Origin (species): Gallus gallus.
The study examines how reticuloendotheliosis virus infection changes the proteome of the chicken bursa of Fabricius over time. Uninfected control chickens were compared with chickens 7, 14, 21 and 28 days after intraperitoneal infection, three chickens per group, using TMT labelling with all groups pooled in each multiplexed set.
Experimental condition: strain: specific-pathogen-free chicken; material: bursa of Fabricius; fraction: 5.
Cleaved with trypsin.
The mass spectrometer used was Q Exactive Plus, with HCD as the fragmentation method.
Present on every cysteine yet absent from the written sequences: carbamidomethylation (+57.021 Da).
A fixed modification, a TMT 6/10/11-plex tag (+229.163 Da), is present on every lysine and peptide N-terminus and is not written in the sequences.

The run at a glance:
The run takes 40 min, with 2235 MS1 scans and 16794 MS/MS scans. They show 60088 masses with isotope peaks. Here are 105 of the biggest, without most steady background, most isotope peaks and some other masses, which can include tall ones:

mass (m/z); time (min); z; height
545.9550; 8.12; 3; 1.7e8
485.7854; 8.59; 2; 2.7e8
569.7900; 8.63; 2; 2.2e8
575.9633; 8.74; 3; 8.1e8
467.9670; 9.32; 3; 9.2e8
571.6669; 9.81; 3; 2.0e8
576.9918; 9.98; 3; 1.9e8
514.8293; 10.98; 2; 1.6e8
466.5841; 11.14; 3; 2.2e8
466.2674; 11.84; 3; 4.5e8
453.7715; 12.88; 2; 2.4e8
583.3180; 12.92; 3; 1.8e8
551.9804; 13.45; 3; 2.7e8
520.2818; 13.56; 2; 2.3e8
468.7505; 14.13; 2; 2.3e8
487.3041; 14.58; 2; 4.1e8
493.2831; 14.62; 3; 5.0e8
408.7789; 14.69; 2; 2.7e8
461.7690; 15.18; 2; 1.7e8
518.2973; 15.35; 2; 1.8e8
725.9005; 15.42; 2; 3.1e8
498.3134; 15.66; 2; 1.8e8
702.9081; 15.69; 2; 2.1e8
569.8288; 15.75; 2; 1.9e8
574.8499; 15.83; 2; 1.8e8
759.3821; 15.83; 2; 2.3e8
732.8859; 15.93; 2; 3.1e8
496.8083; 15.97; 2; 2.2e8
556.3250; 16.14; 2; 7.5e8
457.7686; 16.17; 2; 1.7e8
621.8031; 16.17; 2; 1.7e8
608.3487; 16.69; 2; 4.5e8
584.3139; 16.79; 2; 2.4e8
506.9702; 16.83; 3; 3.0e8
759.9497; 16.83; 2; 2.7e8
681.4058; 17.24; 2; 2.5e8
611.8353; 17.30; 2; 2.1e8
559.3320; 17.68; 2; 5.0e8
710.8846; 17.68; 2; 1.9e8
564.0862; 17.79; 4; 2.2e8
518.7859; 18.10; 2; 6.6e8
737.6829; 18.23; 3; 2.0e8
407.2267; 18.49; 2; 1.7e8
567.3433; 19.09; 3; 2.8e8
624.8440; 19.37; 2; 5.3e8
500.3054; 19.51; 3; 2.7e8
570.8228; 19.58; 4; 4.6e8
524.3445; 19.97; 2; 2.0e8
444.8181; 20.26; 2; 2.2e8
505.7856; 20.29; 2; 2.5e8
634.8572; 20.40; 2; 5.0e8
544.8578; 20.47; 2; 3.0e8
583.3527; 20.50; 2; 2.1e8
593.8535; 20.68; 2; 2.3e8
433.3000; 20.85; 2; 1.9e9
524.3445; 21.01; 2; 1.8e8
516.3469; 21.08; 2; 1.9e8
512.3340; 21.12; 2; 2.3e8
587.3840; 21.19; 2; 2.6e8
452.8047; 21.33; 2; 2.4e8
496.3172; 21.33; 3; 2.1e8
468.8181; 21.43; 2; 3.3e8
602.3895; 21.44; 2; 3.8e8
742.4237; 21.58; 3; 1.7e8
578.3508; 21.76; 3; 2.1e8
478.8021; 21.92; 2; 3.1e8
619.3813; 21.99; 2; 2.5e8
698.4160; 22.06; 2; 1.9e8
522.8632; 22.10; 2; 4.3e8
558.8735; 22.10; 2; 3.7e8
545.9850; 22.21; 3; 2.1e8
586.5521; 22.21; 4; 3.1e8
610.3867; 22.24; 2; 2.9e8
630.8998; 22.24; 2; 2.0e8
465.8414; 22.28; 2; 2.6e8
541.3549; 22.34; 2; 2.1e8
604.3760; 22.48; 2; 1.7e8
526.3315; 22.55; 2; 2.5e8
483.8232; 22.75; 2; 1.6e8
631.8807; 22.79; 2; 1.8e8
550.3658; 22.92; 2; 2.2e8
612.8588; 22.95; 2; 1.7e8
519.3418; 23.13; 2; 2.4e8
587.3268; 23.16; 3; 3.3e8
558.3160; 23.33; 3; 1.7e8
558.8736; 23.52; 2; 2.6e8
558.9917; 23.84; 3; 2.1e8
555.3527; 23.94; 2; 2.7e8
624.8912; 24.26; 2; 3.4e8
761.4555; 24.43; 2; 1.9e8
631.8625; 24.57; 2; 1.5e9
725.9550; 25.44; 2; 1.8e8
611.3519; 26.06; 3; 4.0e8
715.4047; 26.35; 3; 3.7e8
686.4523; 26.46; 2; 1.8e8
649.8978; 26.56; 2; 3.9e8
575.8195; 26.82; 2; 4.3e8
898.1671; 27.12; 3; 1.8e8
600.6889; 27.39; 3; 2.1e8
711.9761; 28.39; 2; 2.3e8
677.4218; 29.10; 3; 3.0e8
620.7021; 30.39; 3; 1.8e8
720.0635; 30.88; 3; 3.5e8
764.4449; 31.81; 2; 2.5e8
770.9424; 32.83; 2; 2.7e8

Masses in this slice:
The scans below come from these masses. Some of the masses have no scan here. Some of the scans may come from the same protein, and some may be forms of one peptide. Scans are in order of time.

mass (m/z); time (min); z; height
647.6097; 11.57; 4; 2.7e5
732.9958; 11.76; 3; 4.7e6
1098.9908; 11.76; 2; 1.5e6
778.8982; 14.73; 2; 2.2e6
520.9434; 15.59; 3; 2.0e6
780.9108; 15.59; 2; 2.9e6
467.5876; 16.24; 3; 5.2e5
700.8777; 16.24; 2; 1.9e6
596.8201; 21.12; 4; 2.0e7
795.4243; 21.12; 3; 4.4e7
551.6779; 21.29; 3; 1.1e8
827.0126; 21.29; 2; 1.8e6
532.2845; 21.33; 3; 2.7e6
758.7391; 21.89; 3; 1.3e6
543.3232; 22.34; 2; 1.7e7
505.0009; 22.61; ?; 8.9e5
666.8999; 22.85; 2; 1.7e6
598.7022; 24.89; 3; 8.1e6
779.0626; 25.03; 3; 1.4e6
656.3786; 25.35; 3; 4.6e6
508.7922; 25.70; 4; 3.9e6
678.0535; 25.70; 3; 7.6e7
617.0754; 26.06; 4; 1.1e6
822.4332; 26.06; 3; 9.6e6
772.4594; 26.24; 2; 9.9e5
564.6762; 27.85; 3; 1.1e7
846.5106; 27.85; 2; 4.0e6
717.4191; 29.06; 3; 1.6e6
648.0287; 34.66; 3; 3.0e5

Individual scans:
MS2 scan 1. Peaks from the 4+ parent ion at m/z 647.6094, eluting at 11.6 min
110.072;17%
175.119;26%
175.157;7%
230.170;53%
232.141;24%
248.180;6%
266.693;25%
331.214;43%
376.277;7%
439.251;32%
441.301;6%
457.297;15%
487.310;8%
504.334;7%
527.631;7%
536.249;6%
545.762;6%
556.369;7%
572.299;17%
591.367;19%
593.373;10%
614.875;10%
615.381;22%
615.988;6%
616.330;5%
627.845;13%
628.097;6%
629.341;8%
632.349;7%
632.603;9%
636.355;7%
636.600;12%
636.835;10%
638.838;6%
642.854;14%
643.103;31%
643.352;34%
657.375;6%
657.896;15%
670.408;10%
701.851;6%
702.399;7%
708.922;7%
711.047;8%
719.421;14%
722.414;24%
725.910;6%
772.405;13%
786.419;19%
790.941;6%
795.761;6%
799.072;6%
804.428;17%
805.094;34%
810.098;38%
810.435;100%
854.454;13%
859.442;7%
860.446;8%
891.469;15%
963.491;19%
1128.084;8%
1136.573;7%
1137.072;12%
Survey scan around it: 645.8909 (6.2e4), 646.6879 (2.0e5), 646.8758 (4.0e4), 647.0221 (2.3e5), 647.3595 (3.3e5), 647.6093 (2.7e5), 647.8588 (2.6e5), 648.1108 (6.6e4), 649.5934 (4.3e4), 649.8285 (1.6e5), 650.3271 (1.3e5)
Ranking: none found

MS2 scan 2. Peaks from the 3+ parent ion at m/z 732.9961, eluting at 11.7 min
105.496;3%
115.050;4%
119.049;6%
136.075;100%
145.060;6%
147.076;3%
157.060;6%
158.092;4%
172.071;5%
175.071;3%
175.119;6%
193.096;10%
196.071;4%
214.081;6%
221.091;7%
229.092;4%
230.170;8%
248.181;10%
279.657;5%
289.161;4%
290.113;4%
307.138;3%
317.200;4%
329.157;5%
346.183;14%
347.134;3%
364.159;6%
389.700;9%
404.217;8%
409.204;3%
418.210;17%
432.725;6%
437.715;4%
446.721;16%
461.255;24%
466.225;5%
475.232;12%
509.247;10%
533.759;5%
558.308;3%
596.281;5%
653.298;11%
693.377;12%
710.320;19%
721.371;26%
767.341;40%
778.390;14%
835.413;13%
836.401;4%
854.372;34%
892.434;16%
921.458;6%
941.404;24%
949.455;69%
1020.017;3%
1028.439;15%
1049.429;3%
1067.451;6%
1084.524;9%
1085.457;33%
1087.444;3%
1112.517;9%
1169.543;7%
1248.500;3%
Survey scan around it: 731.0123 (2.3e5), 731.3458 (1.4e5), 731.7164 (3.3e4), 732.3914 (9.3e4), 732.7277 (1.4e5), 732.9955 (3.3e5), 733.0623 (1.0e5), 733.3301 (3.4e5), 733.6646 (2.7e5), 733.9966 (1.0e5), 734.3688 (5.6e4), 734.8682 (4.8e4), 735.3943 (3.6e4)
Ranking: {"SSGPYGGGGYGSSSGGGSYGGGR": "99%"}
Protein: RRM domain-containing protein (RCJMB04_6o1, Q5ZLB3)
Peak annotations: 115.050 -> int GG, 136.075 -> Y immonium, 145.060 -> int SG, 147.076 -> int SS-CO, 157.060 -> int SS-H2O, 158.092 -> y1-NH3, 172.071 -> int GGG, 175.071 -> int SS, 175.119 -> y1, 193.096 -> int YG-CO, 221.091 -> int YG, 229.092 -> int GGGG, 230.170 -> cleaved tag, 289.161 -> y3, 317.200 -> b1, 329.157 -> y4-NH3, 346.183 -> y4, 461.255 -> b3, 509.247 -> y5, 558.308 -> b4, 596.281 -> y6, 653.298 -> y7, 693.377 -> a5, 710.320 -> y8, 721.371 -> b5, 767.341 -> y9, 778.390 -> b6, 835.413 -> b7, 854.372 -> y10, 892.434 -> b8, 921.458 -> a9, 941.404 -> y11, 949.455 -> b9, 1028.439 -> y12, 1067.451 -> y13-H2O, 1084.524 -> a10, 1085.457 -> y13, 1112.517 -> b10, 1169.543 -> b11

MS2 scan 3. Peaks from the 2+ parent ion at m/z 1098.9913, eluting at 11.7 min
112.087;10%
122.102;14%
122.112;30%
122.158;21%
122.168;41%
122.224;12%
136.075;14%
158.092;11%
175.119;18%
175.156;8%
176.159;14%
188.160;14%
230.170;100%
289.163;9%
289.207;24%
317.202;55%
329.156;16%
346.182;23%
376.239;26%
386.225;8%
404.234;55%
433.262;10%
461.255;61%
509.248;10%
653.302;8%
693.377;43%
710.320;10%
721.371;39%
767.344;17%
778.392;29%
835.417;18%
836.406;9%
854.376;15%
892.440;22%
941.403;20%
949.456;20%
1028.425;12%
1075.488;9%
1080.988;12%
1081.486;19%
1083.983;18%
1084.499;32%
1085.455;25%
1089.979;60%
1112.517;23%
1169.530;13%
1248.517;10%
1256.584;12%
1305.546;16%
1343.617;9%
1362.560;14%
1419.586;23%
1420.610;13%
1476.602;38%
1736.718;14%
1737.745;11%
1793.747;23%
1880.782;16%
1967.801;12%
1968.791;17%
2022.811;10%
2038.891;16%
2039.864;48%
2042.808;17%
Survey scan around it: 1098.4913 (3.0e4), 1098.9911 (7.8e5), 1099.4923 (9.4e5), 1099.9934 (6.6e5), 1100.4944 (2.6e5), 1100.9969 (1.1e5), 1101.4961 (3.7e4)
Same neutral mass as scan 2, at another charge and at about the same time. Recurring here: that scan's y5, y7, y8, y9, y10, y11, y12 and y13.
Ranking: {"SSGPYGGGGYGSSSGGGSYGGGR": "99%"}
Protein: RRM domain-containing protein (RCJMB04_6o1, Q5ZLB3)
Peak annotations: 112.087 -> R-NH3 immonium, 136.075 -> Y immonium, 158.092 -> y1-NH3, 175.119 -> y1, 230.170 -> cleaved tag, 289.163 -> y3, 289.207 -> a1, 317.202 -> b1, 329.156 -> y4-NH3, 346.182 -> y4, 376.239 -> a2, 386.225 -> b2-H2O, 404.234 -> b2, 433.262 -> a3, 461.255 -> b3, 509.248 -> y5, 653.302 -> y7, 693.377 -> a5, 710.320 -> y8, 721.371 -> b5, 767.344 -> y9, 778.392 -> b6, 835.417 -> b7, 854.376 -> y10, 892.440 -> b8, 941.403 -> y11, 949.456 -> b9, 1028.425 -> y12, 1085.455 -> y13, 1089.979 -> prec-H2O^2, 1112.517 -> b10, 1169.530 -> b11, 1248.517 -> y14, 1256.584 -> b12, 1305.546 -> y15, 1343.617 -> b13, 1362.560 -> y16, 1419.586 -> y17, 1476.602 -> y18, 1736.718 -> y20, 1793.747 -> y21, 1880.782 -> y22

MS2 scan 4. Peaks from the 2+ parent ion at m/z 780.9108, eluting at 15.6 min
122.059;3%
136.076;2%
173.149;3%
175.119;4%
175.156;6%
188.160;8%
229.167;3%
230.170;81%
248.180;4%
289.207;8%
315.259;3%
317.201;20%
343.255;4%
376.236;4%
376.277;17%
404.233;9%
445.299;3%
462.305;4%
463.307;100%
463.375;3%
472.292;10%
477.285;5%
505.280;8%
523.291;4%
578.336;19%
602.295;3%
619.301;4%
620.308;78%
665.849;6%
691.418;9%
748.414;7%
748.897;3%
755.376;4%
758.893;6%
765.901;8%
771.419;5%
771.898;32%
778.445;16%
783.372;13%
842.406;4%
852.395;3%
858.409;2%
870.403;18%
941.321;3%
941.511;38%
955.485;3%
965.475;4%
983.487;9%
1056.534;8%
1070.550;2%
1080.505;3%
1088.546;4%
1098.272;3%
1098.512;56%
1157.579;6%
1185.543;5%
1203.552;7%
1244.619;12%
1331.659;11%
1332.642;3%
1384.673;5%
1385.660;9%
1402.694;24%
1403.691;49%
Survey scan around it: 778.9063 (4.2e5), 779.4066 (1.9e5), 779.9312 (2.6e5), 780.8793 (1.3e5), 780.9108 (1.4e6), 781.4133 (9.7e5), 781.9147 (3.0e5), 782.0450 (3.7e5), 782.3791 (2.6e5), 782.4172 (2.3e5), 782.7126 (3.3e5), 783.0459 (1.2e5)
Ranking: {"SSTDYSIDSK": "99%"}
Protein: TLE family member 3, transcriptional corepressor (TLE3, A0A8V0ZBE2)
Peak annotations: 136.076 -> Y immonium, 230.170 -> cleaved tag, 289.207 -> a1, 317.201 -> b1, 376.236 -> a2, 376.277 -> y1, 404.233 -> b2, 445.299 -> y2-H2O, 463.307 -> y2, 477.285 -> a3, 505.280 -> b3, 578.336 -> y3, 602.295 -> b4-H2O, 620.308 -> b4, 691.418 -> y4, 755.376 -> a5, 771.898 -> prec-H2O^2, 778.445 -> y5, 783.372 -> b5, 842.406 -> a6, 852.395 -> b6-H2O, 870.403 -> b6, 941.511 -> y6, 955.485 -> a7, 965.475 -> b7-H2O, 983.487 -> b7, 1056.534 -> y7, 1080.505 -> b8-H2O, 1098.512 -> b8, 1157.579 -> y8, 1185.543 -> b9, 1244.619 -> y9

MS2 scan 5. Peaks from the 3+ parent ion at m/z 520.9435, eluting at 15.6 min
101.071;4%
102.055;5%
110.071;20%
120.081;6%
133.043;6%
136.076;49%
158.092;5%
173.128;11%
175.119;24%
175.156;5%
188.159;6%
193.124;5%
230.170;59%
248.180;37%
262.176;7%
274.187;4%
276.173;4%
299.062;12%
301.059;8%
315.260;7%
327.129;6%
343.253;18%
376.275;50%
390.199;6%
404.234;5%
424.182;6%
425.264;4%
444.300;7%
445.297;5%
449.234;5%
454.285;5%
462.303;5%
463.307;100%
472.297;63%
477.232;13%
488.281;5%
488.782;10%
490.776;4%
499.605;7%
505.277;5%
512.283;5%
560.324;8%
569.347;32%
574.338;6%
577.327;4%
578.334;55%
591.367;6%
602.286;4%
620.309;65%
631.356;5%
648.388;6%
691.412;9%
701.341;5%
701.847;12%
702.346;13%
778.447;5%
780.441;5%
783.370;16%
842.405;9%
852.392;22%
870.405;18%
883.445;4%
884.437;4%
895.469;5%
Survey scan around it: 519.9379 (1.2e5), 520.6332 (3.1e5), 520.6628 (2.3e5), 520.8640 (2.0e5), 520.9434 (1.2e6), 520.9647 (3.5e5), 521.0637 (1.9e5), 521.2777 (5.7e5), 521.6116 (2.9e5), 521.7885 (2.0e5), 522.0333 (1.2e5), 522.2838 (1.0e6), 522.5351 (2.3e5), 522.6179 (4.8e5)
The same neutral mass as scan 4, in a different charge state and at about the same time. Recurring here: that scan's b4, b5, b6, y1, y2, y3, y4 and y5.
Ranking: {"SSTDYSIDSK": "99%"}
Protein: TLE family member 3, transcriptional corepressor (TLE3, A0A8V0ZBE2)
Peak annotations: 136.076 -> Y immonium, 230.170 -> cleaved tag, 376.275 -> y1, 404.234 -> b2, 445.297 -> y2-H2O, 463.307 -> y2, 505.277 -> b3, 560.324 -> y3-H2O, 578.334 -> y3, 620.309 -> b4, 691.412 -> y4, 778.447 -> y5, 783.370 -> b5, 842.405 -> a6, 852.392 -> b6-H2O, 870.405 -> b6

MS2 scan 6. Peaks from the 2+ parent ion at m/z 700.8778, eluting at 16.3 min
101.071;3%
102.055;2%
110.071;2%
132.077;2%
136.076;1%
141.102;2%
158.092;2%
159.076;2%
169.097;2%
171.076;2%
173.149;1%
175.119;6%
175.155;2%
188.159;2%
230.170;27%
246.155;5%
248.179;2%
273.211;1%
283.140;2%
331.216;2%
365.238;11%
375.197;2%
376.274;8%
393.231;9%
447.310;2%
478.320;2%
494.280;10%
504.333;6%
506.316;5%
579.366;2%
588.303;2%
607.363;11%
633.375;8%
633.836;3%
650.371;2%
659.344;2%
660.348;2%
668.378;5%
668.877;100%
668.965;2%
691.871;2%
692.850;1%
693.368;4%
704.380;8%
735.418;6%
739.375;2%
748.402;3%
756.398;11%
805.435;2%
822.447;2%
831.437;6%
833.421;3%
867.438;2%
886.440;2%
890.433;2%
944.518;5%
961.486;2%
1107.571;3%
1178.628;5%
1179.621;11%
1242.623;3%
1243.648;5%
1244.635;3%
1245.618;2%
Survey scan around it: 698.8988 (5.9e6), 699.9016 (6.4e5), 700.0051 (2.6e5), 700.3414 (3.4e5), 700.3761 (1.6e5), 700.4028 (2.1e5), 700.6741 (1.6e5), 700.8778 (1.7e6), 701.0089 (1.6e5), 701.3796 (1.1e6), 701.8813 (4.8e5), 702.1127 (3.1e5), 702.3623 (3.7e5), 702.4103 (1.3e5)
Ranking: {"YLM(+15.99)DEGAK": "99%"}
Protein: UDP-glucose 6-dehydrogenase (UGDH, Q5F3T9)
Peak annotations: 102.055 -> E immonium, 136.076 -> Y immonium, 230.170 -> cleaved tag, 365.238 -> a1, 376.274 -> y1, 393.231 -> b1, 447.310 -> y2, 478.320 -> a2, 504.333 -> y3, 506.316 -> b2, 633.375 -> y4, 668.877 -> prec-CH4SO^2, 691.871 -> prec-H2O^2, 704.380 -> b4-CH4SO, 748.402 -> y5, 831.437 -> y6-CH4SO, 833.421 -> b5-CH4SO, 944.518 -> y7-CH4SO, 961.486 -> b7-CH4SO

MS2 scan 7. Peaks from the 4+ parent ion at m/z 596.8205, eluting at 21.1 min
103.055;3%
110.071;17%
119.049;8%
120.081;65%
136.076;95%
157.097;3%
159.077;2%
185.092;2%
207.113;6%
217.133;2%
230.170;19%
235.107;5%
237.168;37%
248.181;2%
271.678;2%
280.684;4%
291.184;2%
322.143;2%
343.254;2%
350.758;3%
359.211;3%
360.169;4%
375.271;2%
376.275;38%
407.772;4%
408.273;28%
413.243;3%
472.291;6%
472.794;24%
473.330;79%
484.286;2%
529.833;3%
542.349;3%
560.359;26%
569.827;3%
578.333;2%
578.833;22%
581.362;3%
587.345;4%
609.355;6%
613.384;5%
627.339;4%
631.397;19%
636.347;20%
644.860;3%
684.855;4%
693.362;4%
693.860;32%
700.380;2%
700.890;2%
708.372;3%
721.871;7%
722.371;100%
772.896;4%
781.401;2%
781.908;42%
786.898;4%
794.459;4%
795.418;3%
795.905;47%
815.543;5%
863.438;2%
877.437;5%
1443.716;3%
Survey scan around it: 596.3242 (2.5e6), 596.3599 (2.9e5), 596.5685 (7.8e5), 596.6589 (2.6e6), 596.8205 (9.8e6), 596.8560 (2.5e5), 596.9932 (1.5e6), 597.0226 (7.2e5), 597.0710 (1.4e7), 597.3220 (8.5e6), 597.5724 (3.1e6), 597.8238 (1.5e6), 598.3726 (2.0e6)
Ranking: {"IKDEPDDDGFYASPK": "99%"}
Protein: DNA topoisomerase I (P79994)
Peak annotations: 120.081 -> F immonium, 136.076 -> Y immonium, 157.097 -> int SP-CO, 159.077 -> int AS, 185.092 -> int SP, 207.113 -> int YA-CO, 230.170 -> cleaved tag, 235.107 -> int YA, 237.168 -> y2^2, 271.678 -> y3-H2O^2, 280.684 -> y3^2, 343.254 -> b1, 350.758 -> b2^2, 376.275 -> y1, 408.273 -> b3^2, 472.794 -> b4^2, 473.330 -> y2, 542.349 -> y3-H2O, 560.359 -> y3, 569.827 -> b6-H2O^2, 578.833 -> b6^2, 613.384 -> y4-H2O, 627.339 -> b7-H2O^2, 631.397 -> y4, 636.347 -> b7^2, 684.855 -> b8-H2O^2, 693.860 -> b8^2, 722.371 -> b9^2, 786.898 -> b10-H2O^2, 794.459 -> y5, 795.418 -> prec^3, 795.905 -> b10^2, 815.543 -> b3, 877.437 -> b11^2

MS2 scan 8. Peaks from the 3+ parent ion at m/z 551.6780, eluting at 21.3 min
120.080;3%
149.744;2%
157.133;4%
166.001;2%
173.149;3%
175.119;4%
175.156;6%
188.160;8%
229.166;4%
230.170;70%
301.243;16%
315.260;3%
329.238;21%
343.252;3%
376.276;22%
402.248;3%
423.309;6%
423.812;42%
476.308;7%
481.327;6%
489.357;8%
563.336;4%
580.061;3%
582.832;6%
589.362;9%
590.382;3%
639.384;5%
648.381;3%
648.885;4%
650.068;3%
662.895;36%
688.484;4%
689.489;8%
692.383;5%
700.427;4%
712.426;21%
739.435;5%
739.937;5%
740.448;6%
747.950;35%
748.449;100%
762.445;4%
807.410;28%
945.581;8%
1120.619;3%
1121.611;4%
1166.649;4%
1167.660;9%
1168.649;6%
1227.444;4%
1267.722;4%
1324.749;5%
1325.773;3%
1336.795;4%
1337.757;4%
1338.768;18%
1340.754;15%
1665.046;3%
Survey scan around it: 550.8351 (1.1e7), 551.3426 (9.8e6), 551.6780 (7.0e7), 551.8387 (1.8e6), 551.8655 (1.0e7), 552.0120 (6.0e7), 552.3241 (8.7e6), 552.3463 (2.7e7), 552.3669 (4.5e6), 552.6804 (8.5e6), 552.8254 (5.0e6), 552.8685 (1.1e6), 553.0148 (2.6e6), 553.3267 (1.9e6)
Ranking: {"VFSEDKLK": "99%"}
Protein: Transgelin (TAGLN2, A0A8V1ALH2)
Peak annotations: 120.080 -> F immonium, 230.170 -> cleaved tag, 301.243 -> a1, 329.238 -> b1, 376.276 -> y1, 423.812 -> y3^2, 476.308 -> b2, 481.327 -> y4^2, 489.357 -> y2, 563.336 -> b3, 582.832 -> b6^2, 589.362 -> y6^2, 639.384 -> b7^2, 662.895 -> y7^2, 692.383 -> b4, 807.410 -> b5

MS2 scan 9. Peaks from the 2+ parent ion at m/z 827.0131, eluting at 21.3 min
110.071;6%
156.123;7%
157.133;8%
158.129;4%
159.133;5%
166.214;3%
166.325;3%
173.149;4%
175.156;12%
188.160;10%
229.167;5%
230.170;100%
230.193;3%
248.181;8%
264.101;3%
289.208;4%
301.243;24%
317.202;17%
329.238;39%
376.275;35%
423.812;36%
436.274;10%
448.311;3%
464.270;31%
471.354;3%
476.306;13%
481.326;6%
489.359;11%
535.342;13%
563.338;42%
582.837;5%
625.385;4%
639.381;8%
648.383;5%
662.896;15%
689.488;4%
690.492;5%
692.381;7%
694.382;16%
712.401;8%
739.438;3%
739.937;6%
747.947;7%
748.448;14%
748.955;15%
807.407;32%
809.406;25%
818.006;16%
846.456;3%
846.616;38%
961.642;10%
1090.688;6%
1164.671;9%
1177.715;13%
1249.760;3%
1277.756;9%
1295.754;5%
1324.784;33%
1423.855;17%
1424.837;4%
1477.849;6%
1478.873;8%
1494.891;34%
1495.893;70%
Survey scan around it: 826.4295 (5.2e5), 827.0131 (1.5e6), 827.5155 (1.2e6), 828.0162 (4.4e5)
Same neutral mass as scan 8, at another charge and at about the same time. Recurring here: that scan's b4, b5, b6^2, b7^2, y1, y2, y4^2 and y7^2.
Ranking: {"VFSEDKLK": "99%"}
Protein: Transgelin (TAGLN2, A0A8V1ALH2)
Peak annotations: 230.170 -> cleaved tag, 301.243 -> a1, 329.238 -> b1, 376.275 -> y1, 448.311 -> a2, 476.306 -> b2, 481.326 -> y4^2, 489.359 -> y2, 535.342 -> a3, 563.338 -> b3, 582.837 -> b6^2, 639.381 -> b7^2, 662.896 -> y7^2, 692.381 -> b4, 807.407 -> b5, 818.006 -> prec-H2O^2, 846.616 -> y3, 961.642 -> y4, 1090.688 -> y5, 1164.671 -> b6, 1177.715 -> y6, 1249.760 -> a7, 1277.756 -> b7, 1324.784 -> y7

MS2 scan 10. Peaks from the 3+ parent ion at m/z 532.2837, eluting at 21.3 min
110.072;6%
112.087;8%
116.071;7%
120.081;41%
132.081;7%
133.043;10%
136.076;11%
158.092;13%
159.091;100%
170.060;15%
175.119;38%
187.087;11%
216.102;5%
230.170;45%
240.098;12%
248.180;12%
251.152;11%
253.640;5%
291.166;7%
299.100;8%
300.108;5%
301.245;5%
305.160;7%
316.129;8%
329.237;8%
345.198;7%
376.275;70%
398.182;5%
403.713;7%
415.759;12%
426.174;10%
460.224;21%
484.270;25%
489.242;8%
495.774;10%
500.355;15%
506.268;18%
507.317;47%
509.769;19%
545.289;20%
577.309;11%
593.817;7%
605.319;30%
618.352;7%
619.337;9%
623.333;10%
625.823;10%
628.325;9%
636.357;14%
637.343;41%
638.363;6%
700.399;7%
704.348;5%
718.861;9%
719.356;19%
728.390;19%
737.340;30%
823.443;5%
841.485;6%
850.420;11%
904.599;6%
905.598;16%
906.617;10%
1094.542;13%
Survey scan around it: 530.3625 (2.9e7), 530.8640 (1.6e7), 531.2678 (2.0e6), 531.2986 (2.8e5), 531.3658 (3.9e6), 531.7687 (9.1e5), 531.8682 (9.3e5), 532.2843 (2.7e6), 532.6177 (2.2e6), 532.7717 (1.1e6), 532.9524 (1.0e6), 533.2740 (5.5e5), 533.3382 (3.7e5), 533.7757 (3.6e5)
Ranking: {"DRPFICAPSFR": "99%"}
Protein: TGF-beta receptor type-1 (ChALK5, Q06900)
Peak annotations: 112.087 -> R-NH3 immonium, 120.081 -> F immonium, 133.043 -> C(cam) immonium, 158.092 -> y1-NH3, 175.119 -> y1, 230.170 -> cleaved tag, 251.152 -> b2^2, 253.640 -> y4^2, 291.166 -> b3-NH3^2, 305.160 -> y2-NH3, 345.198 -> b1, 484.270 -> b2-NH3, 489.242 -> y4-NH3, 506.268 -> y4, 509.769 -> b6^2, 545.289 -> b7^2, 577.309 -> y5, 593.817 -> b8^2, 625.823 -> y10^2, 628.325 -> b9-H2O^2, 728.390 -> b4-NH3, 737.340 -> y6, 841.485 -> b5-NH3, 850.420 -> y7, 1094.542 -> y9

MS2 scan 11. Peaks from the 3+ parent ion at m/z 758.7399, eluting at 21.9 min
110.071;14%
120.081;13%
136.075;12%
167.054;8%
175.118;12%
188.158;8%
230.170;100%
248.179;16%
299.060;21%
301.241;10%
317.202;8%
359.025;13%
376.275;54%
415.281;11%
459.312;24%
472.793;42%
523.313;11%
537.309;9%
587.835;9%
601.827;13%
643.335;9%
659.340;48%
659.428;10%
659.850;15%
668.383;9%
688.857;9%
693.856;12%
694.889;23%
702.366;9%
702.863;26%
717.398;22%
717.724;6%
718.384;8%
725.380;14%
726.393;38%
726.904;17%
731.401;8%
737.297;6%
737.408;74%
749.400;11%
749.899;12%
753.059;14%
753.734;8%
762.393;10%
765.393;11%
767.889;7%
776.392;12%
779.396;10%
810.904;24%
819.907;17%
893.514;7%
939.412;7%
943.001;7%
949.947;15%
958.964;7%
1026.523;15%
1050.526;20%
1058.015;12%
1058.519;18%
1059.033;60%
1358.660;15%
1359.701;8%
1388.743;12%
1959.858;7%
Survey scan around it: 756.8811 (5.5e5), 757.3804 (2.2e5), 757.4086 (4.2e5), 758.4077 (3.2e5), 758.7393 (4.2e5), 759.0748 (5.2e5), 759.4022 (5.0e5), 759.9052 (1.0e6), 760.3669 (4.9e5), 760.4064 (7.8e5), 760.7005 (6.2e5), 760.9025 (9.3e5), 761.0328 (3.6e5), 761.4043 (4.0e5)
Ranking: {"KIEDEEDSFSIM(+15.99)K": "90%"}
Protein: X-ray repair cross-complementing protein 5 (XRCC5, A0A8V0ZIP8)
Peak annotations: 120.081 -> F immonium, 230.170 -> cleaved tag, 376.275 -> y1, 415.281 -> b3^2, 459.312 -> y2-CH4SO, 472.793 -> b4^2, 523.313 -> y2, 537.309 -> b5^2, 601.827 -> b6^2, 659.340 -> b7^2, 659.428 -> y4-CH4SO, 693.856 -> b8-H2O^2, 702.863 -> b8^2, 737.408 -> prec-CH4SO^3, 753.059 -> prec-NH3^3, 767.889 -> b9-NH3^2, 776.392 -> b9^2, 810.904 -> b10-H2O^2, 819.907 -> b10^2

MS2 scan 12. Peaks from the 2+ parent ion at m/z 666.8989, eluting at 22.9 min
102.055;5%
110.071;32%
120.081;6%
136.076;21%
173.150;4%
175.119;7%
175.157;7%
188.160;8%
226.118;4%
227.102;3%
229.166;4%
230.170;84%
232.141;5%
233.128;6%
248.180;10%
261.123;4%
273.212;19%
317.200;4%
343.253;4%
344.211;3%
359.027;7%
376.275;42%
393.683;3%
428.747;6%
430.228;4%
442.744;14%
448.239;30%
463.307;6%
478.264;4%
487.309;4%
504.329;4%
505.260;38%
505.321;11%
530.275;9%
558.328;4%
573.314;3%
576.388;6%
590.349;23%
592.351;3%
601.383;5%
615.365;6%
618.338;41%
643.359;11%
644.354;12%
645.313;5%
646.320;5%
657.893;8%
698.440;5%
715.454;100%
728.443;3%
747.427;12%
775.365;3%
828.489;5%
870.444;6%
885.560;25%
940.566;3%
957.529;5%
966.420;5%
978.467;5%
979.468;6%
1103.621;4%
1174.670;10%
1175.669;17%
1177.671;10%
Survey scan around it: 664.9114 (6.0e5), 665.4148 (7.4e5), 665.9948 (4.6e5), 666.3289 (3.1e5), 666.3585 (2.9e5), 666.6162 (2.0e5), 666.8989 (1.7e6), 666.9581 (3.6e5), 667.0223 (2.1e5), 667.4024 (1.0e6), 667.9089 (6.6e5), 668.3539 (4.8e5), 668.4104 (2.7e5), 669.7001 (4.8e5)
Ranking: {"W(+31.99)GIPIEK": "90%"}
Protein: DNA topoisomerase I (P79994)
Peak annotations: 102.055 -> E immonium, 230.170 -> cleaved tag, 376.275 -> y1, 448.239 -> b1, 487.309 -> y2-H2O, 505.260 -> b2, 505.321 -> y2, 590.349 -> a3, 618.338 -> b3, 657.893 -> prec-H2O^2, 715.454 -> y4, 885.560 -> y6, 957.529 -> b6

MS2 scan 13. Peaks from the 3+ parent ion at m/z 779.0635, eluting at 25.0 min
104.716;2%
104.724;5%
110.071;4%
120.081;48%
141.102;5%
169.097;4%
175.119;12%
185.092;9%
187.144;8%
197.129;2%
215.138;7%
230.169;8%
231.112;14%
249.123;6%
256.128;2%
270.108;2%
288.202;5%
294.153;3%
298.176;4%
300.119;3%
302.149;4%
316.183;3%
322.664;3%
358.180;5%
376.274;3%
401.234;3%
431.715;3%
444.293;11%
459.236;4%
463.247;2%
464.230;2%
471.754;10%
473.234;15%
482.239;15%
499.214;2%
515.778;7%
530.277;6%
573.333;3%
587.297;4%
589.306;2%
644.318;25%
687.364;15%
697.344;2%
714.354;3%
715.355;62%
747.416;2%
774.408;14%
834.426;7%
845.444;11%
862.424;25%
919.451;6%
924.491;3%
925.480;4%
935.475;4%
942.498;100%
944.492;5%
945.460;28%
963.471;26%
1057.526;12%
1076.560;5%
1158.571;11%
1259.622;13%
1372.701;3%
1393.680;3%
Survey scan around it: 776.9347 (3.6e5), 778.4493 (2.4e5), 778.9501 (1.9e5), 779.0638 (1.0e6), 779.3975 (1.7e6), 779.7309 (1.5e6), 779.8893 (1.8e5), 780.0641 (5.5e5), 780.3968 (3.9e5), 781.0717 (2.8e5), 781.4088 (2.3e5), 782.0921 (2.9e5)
Ranking: {"GNEGGAFTITTDPASNEGVLR": "99%"}
Protein: B-cadherin (K-CAM, P33145)
Peak annotations: 120.081 -> F immonium, 141.102 -> int PA-CO, 169.097 -> int PA, 175.119 -> y1, 187.144 -> int TI-CO, 197.129 -> int TI-H2O, 215.138 -> int TI, 230.169 -> cleaved tag, 231.112 -> int FT-H2O, 249.123 -> int FT, 256.128 -> int PAS, 288.202 -> y2, 298.176 -> int TIT-H2O, 316.183 -> int TIT, 401.234 -> b2, 444.293 -> y4, 471.754 -> y9^2, 499.214 -> int PASNE, 530.277 -> b3, 573.333 -> y5, 587.297 -> b4, 644.318 -> b5, 687.364 -> a6, 697.344 -> b6-H2O, 715.355 -> b6, 774.408 -> y7, 834.426 -> a7, 845.444 -> y8, 862.424 -> b7, 924.491 -> y9-H2O, 925.480 -> y9-NH3, 935.475 -> a8, 942.498 -> y9, 945.460 -> b8-H2O, 963.471 -> b8, 1057.526 -> y10, 1076.560 -> b9, 1158.571 -> y11, 1259.622 -> y12, 1372.701 -> y13, 1393.680 -> b12

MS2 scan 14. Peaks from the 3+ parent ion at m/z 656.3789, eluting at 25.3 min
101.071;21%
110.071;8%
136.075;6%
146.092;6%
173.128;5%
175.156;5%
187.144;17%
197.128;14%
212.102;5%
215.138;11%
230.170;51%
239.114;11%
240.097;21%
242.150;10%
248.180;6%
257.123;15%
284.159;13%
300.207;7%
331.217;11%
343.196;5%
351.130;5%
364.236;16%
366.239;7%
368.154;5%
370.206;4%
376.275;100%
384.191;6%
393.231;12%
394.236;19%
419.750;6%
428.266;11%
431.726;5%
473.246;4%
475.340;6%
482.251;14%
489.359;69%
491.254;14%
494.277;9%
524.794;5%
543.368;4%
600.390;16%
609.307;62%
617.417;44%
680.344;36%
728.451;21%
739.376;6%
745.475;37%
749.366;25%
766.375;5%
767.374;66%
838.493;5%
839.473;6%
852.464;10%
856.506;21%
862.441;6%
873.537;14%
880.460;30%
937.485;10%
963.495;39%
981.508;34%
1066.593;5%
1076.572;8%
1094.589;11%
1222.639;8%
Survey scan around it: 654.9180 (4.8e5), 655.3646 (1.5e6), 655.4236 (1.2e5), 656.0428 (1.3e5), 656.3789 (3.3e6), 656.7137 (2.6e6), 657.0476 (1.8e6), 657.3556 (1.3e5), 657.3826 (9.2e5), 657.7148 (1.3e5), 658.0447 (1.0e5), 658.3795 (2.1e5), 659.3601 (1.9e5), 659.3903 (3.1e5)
Ranking: {"TYN(+0.98)ASITLQQQLK": "99%"}
Protein: DNA topoisomerase I (P79994)
Peak annotations: 101.071 -> Q immonium, 136.075 -> Y immonium, 187.144 -> int IT-CO, 197.128 -> int IT-H2O, 215.138 -> int IT, 230.170 -> cleaved tag, 242.150 -> int LQ, 257.123 -> int QQ, 331.217 -> b1, 343.196 -> int TLQ, 370.206 -> int LQQ, 376.275 -> y1, 489.359 -> y2, 494.277 -> b2, 600.390 -> y3-NH3, 609.307 -> b3, 617.417 -> y3, 680.344 -> b4, 728.451 -> y4-NH3, 739.376 -> a5, 745.475 -> y4, 749.366 -> b5-H2O, 767.374 -> b5, 852.464 -> a6, 856.506 -> y5-NH3, 862.441 -> b6-H2O, 873.537 -> y5, 880.460 -> b6, 963.495 -> b7-H2O, 981.508 -> b7, 1066.593 -> a8, 1076.572 -> b8-H2O, 1094.589 -> b8, 1222.639 -> b9

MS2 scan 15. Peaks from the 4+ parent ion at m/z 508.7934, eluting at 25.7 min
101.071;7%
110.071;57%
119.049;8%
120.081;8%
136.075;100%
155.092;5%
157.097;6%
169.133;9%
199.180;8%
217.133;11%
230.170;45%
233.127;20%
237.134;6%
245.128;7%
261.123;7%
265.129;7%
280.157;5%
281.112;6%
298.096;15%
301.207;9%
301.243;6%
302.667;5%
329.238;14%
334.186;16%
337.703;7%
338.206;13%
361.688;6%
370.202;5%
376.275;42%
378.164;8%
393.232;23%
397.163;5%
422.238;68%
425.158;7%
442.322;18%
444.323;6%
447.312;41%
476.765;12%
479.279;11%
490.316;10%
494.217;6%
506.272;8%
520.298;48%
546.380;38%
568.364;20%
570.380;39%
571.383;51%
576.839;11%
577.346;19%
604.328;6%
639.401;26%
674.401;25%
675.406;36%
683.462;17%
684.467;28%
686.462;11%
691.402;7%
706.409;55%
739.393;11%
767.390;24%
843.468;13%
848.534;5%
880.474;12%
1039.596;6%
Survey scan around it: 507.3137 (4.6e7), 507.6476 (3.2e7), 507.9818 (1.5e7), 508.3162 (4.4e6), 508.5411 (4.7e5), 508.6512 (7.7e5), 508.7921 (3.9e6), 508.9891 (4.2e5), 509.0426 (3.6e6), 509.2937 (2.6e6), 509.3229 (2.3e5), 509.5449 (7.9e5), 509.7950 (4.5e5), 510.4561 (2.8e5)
Ranking: {"YNPYLIPVHCVAK": "99%"}
Protein: Sodium/potassium-transporting ATPase subunit beta-1 (ATP1B1, P08251)
Peak annotations: 110.071 -> H immonium, 136.075 -> Y immonium, 230.170 -> cleaved tag, 233.127 -> int PY-CO, 237.134 -> int VH, 261.123 -> int PY, 298.096 -> int HC, 334.186 -> int PVH, 376.275 -> y1, 393.232 -> b1, 397.163 -> int VHC, 422.238 -> y5^2, 447.312 -> y2, 479.279 -> a2, 494.217 -> int PVHC, 520.298 -> y7^2, 546.380 -> y3, 576.839 -> y8^2, 604.328 -> b3, 706.409 -> y4, 739.393 -> a4, 767.390 -> b4, 843.468 -> y5, 880.474 -> b5, 1039.596 -> y7
Likely co-fragmented peptide: VIQLYPSNK (3+, m/z 507.31): 442.322 -> b2, 490.316 -> y2, 570.380 -> b3, 577.346 -> y3, 674.401 -> y4, 683.462 -> b4

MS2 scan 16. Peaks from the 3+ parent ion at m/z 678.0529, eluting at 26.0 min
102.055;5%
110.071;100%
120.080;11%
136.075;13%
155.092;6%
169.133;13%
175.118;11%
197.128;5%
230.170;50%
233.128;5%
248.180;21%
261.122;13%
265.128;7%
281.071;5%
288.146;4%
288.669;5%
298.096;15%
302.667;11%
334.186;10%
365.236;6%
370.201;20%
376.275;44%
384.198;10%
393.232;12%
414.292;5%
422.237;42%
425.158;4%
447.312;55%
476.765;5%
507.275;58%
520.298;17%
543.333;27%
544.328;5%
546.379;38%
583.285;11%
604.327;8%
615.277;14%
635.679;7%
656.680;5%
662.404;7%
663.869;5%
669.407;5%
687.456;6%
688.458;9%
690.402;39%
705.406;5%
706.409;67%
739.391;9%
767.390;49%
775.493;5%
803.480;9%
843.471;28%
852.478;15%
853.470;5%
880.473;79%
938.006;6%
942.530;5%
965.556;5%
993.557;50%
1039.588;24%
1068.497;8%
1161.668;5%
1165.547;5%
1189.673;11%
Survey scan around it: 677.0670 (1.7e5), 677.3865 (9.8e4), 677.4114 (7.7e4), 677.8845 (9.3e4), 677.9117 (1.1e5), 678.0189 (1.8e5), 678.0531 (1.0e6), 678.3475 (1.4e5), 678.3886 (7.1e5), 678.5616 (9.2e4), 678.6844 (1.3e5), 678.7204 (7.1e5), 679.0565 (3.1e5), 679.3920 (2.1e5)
Same neutral mass as scan 15, in a different charge state and at about the same time. Shared peaks include scan 15's y1, y2, y3, y4, y5, y5^2, y7 and y7^2.
Ranking: {"YNPYLIPVHCVAK": "99%"}
Protein: Sodium/potassium-transporting ATPase subunit beta-1 (ATP1B1, P08251)
Peak annotations: 110.071 -> H immonium, 136.075 -> Y immonium, 169.133 -> int PV-CO, 197.128 -> int PV, 230.170 -> cleaved tag, 233.128 -> int PY-CO, 261.122 -> int PY, 298.096 -> int HC, 334.186 -> int PVH, 365.236 -> a1, 376.275 -> y1, 393.232 -> b1, 422.237 -> y5^2, 447.312 -> y2, 507.275 -> b2, 520.298 -> y7^2, 546.379 -> y3, 604.327 -> b3, 663.869 -> b9^2, 706.409 -> y4, 739.391 -> a4, 767.390 -> b4, 843.471 -> y5, 852.478 -> a5, 880.473 -> b5, 942.530 -> y6, 965.556 -> a6, 993.557 -> b6, 1039.588 -> y7, 1189.673 -> b8

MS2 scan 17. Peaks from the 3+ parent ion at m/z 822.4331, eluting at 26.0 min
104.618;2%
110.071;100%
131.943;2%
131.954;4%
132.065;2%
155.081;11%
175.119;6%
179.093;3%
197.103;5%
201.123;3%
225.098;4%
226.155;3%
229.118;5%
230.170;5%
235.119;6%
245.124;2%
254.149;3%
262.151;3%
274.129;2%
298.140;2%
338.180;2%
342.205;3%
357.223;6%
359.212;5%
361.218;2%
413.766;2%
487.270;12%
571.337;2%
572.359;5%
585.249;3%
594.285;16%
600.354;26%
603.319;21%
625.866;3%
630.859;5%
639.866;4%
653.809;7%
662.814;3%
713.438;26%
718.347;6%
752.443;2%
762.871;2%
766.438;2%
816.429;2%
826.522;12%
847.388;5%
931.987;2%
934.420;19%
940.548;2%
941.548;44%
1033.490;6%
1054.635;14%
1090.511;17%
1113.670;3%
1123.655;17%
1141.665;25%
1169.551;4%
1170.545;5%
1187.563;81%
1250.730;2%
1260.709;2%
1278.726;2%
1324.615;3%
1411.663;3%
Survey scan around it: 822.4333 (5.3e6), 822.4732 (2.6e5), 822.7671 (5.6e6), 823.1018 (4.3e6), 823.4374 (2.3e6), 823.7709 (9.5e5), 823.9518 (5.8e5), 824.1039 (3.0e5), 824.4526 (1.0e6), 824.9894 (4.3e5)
Ranking: {"EQIILDLSHPGVSEDNQVSR": "99%"}
Protein: UDP-glucose 6-dehydrogenase (UGDH, Q5F3T9)
Peak annotations: 110.071 -> H immonium, 155.081 -> int PG, 175.119 -> y1, 197.103 -> int SH-CO, 201.123 -> int LS, 225.098 -> int SH, 229.118 -> int LD, 230.170 -> cleaved tag, 235.119 -> int HP, 245.124 -> y2-NH3, 254.149 -> int PGV, 262.151 -> y2, 338.180 -> int LSH, 342.205 -> int ILD, 359.212 -> b1, 361.218 -> y3, 487.270 -> b2, 572.359 -> a3, 585.249 -> int PGVSED, 594.285 -> y11^2, 600.354 -> b3, 603.319 -> y5, 630.859 -> b9-H2O^2, 639.866 -> b9^2, 653.809 -> y12-H2O^2, 662.814 -> y12^2, 713.438 -> b4, 718.347 -> y6, 762.871 -> y14^2, 766.438 -> b12^2, 816.429 -> prec-H2O^3, 826.522 -> b5, 847.388 -> y7, 931.987 -> b15^2, 934.420 -> y8, 941.548 -> b6, 1033.490 -> y9, 1054.635 -> b7, 1090.511 -> y10, 1113.670 -> a8, 1123.655 -> b8-H2O, 1141.665 -> b8, 1169.551 -> y11-H2O, 1170.545 -> y11-NH3, 1187.563 -> y11, 1250.730 -> a9, 1260.709 -> b9-H2O, 1278.726 -> b9, 1324.615 -> y12, 1411.663 -> y13

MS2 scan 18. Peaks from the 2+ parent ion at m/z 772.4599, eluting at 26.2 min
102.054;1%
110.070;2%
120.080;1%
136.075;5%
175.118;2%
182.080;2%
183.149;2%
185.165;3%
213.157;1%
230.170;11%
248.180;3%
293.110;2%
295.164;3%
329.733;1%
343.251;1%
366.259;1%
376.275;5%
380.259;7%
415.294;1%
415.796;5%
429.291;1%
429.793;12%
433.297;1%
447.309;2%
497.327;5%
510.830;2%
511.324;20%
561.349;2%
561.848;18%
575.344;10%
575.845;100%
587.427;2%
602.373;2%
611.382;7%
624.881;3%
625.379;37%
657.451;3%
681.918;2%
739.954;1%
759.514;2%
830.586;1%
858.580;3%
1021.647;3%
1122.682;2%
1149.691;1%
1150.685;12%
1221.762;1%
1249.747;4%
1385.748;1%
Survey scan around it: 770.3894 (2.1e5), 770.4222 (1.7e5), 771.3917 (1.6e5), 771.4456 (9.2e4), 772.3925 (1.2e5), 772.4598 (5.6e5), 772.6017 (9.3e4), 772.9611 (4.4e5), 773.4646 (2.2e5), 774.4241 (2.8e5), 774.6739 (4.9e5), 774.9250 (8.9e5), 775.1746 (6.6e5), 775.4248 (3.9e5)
Ranking: {"KATVYEVIY": "99%"}
Protein: TLE family member 3, transcriptional corepressor (TLE3, A0A8V0ZBE2)
Peak annotations: 102.054 -> E immonium, 136.075 -> Y immonium, 182.080 -> y1, 185.165 -> int VI-CO, 213.157 -> int VI, 230.170 -> cleaved tag, 293.110 -> int YE, 295.164 -> y2, 429.793 -> b4^2, 511.324 -> b5^2, 575.845 -> b6^2, 587.427 -> b1, 625.379 -> b7^2, 681.918 -> b8^2, 759.514 -> b3, 830.586 -> a4, 858.580 -> b4, 1021.647 -> b5, 1122.682 -> a6, 1150.685 -> b6, 1221.762 -> a7, 1249.747 -> b7

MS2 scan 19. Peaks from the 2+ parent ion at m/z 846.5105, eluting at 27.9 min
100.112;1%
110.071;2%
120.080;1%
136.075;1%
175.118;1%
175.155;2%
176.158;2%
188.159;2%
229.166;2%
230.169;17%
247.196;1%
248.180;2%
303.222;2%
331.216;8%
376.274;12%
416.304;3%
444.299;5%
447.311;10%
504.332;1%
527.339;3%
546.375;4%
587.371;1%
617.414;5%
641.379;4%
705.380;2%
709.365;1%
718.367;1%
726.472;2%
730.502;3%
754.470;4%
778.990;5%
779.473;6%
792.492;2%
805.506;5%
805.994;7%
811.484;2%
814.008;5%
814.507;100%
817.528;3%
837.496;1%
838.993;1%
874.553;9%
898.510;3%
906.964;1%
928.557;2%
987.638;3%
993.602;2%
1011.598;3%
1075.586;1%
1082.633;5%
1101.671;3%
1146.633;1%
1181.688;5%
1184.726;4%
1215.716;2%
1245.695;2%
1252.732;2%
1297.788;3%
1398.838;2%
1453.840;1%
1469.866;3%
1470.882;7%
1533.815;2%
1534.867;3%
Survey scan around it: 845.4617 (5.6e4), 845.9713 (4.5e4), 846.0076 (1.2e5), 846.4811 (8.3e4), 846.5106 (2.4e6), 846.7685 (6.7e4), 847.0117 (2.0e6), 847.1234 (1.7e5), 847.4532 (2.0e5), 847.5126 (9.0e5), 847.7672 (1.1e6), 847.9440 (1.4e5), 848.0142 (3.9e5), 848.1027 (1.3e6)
Ranking: {"TLM(+15.99)NLGSLAVAK": "99%"}
Protein: Transgelin (TAGLN2, A0A8V1ALH2)
Peak annotations: 230.169 -> cleaved tag, 303.222 -> a1, 331.216 -> b1, 376.274 -> y1, 416.304 -> a2, 444.299 -> b2, 447.311 -> y2, 527.339 -> b3-CH4SO, 546.375 -> y3, 617.414 -> y4, 641.379 -> b4-CH4SO, 705.380 -> b4, 730.502 -> y5, 811.484 -> b6-CH4SO, 814.507 -> prec-CH4SO^2, 817.528 -> y6, 837.496 -> prec-H2O^2, 874.553 -> y7, 898.510 -> b7-CH4SO, 987.638 -> y8, 1011.598 -> b8-CH4SO, 1075.586 -> b8, 1082.633 -> b9-CH4SO, 1101.671 -> y9, 1146.633 -> b9, 1245.695 -> b10, 1252.732 -> b11-CH4SO

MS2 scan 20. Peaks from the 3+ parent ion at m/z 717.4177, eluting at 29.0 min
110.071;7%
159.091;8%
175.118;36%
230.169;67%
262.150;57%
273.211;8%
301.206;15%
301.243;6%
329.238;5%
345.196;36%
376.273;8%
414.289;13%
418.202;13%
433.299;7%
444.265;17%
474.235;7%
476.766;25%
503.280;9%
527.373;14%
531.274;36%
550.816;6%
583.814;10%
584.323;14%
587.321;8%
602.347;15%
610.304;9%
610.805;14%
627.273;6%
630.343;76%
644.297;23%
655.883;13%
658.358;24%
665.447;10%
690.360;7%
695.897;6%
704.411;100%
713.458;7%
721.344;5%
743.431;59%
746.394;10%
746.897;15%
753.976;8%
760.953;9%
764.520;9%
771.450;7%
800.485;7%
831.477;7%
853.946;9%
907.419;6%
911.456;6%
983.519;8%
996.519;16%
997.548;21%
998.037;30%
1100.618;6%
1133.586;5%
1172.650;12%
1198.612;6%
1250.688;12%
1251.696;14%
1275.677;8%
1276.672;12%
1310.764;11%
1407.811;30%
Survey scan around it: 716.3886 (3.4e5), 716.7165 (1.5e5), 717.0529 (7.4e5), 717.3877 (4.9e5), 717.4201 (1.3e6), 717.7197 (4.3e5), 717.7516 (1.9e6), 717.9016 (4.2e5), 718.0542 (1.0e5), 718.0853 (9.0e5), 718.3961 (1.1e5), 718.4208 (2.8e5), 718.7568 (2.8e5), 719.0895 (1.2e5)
Ranking: {"DWVIPPIKVPENER": "99%"}
Protein: B-cadherin (K-CAM, P33145)
Peak annotations: 159.091 -> W immonium, 175.118 -> y1, 230.169 -> cleaved tag, 345.196 -> b1, 418.202 -> y3, 503.280 -> a2, 531.274 -> b2, 550.816 -> y7^2, 602.347 -> a3, 627.273 -> y5-NH3, 630.343 -> b3, 644.297 -> y5, 655.883 -> y9^2, 695.897 -> y10-NH3^2, 704.411 -> y10^2, 743.431 -> b4, 753.976 -> b9^2, 760.953 -> y11^2, 764.520 -> int PPIKV, 1100.618 -> y7, 1310.764 -> y9, 1407.811 -> y10

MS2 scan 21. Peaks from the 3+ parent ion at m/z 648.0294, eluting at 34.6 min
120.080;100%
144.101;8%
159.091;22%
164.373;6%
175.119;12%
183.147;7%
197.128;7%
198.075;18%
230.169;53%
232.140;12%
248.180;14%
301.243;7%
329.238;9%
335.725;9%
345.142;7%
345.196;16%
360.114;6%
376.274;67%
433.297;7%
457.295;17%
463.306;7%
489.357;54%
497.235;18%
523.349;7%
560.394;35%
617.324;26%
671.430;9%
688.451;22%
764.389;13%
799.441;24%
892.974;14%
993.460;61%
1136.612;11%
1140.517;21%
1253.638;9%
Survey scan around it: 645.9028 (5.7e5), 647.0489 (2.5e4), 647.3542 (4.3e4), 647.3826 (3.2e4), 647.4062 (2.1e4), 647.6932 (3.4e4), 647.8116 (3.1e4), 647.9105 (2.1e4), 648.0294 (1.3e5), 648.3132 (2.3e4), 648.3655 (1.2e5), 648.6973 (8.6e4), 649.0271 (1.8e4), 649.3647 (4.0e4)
Ranking: {"VQCFNDFLQALK selected as M+1": "99%"}
Protein: X-ray repair cross-complementing protein 5 (XRCC5, A0A8V0ZIP8)
Peak annotations: 120.080 -> F immonium, 230.169 -> cleaved tag, 301.243 -> a1, 329.238 -> b1, 376.274 -> y1, 457.295 -> b2, 489.357 -> y2, 560.394 -> y3, 617.324 -> b3, 671.430 -> y4-NH3, 688.451 -> y4, 764.389 -> b4, 993.460 -> b6

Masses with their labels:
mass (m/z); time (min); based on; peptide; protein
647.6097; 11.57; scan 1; unknown; -
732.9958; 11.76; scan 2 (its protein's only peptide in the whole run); SSGPYGGGGYGSSSGGGSYGGGR; RRM domain-containing protein (Q5ZLB3) (rests on one peptide)
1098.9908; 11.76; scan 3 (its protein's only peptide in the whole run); SSGPYGGGGYGSSSGGGSYGGGR; RRM domain-containing protein (Q5ZLB3) (rests on one peptide)
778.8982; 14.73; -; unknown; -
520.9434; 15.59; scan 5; SSTDYSIDSK; TLE3
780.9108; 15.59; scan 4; SSTDYSIDSK; TLE3
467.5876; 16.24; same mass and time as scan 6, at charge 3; YLM(+15.99)DEGAK; UGDH
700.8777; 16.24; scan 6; YLM(+15.99)DEGAK; UGDH
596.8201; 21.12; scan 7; IKDEPDDDGFYASPK; DNA topoisomerase I (P79994)
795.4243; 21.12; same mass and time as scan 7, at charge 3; IKDEPDDDGFYASPK; DNA topoisomerase I (P79994)
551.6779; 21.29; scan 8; VFSEDKLK; TAGLN2
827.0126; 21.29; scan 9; VFSEDKLK; TAGLN2
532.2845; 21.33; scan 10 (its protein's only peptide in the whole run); DRPFICAPSFR; ChALK5 (rests on one peptide)
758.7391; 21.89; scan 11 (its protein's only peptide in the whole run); KIEDEEDSFSIM(+15.99)K; XRCC5 (rests on one peptide)
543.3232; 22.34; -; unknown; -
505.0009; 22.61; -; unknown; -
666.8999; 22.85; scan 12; W(+31.99)GIPIEK; DNA topoisomerase I (P79994)
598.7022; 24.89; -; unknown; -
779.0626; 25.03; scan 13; GNEGGAFTITTDPASNEGVLR; K-CAM
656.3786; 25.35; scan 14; TYN(+0.98)ASITLQQQLK; DNA topoisomerase I (P79994)
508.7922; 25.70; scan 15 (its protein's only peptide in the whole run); YNPYLIPVHCVAK; ATP1B1 (rests on one peptide)
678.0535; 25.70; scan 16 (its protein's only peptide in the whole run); YNPYLIPVHCVAK; ATP1B1 (rests on one peptide)
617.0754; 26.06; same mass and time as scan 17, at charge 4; EQIILDLSHPGVSEDNQVSR; UGDH
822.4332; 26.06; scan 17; EQIILDLSHPGVSEDNQVSR; UGDH
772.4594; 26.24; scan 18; KATVYEVIY; TLE3
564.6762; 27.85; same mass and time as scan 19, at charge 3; TLM(+15.99)NLGSLAVAK; TAGLN2
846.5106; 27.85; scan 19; TLM(+15.99)NLGSLAVAK; TAGLN2
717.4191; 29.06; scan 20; DWVIPPIKVPENER; K-CAM
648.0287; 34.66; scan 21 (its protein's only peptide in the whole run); VQCFNDFLQALK selected as M+1; XRCC5 (rests on one peptide)

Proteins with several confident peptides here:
- Scans 4, 5 and 18: 2 peptides of TLE family member 3, transcriptional corepressor (TLE3, A0A8V0ZBE2). These scans cover residues 226-235 and 805-813 of its 813 residues.
- Scans 6 and 17: 2 peptides of UDP-glucose 6-dehydrogenase (UGDH, Q5F3T9). These scans cover residues 356-363 and 374-393 of its 494 residues.
- Scans 7, 12 and 14: 3 peptides of DNA topoisomerase I (P79994). These scans cover residues 120-134, 592-604 and 737-743 of its 766 residues.
- Scans 8, 9 and 19: 2 peptides of Transgelin (TAGLN2, A0A8V1ALH2). These scans cover residues 222-233 and 255-262 of its 293 residues.
- Scans 11 and 21: 2 peptides of X-ray repair cross-complementing protein 5 (XRCC5, A0A8V0ZIP8). These scans cover residues 605-617 and 689-700 of its 768 residues.
- Scans 13 and 20: 2 peptides of B-cadherin (K-CAM, P33145). These scans cover residues 7-20 and 270-290 of its 732 residues.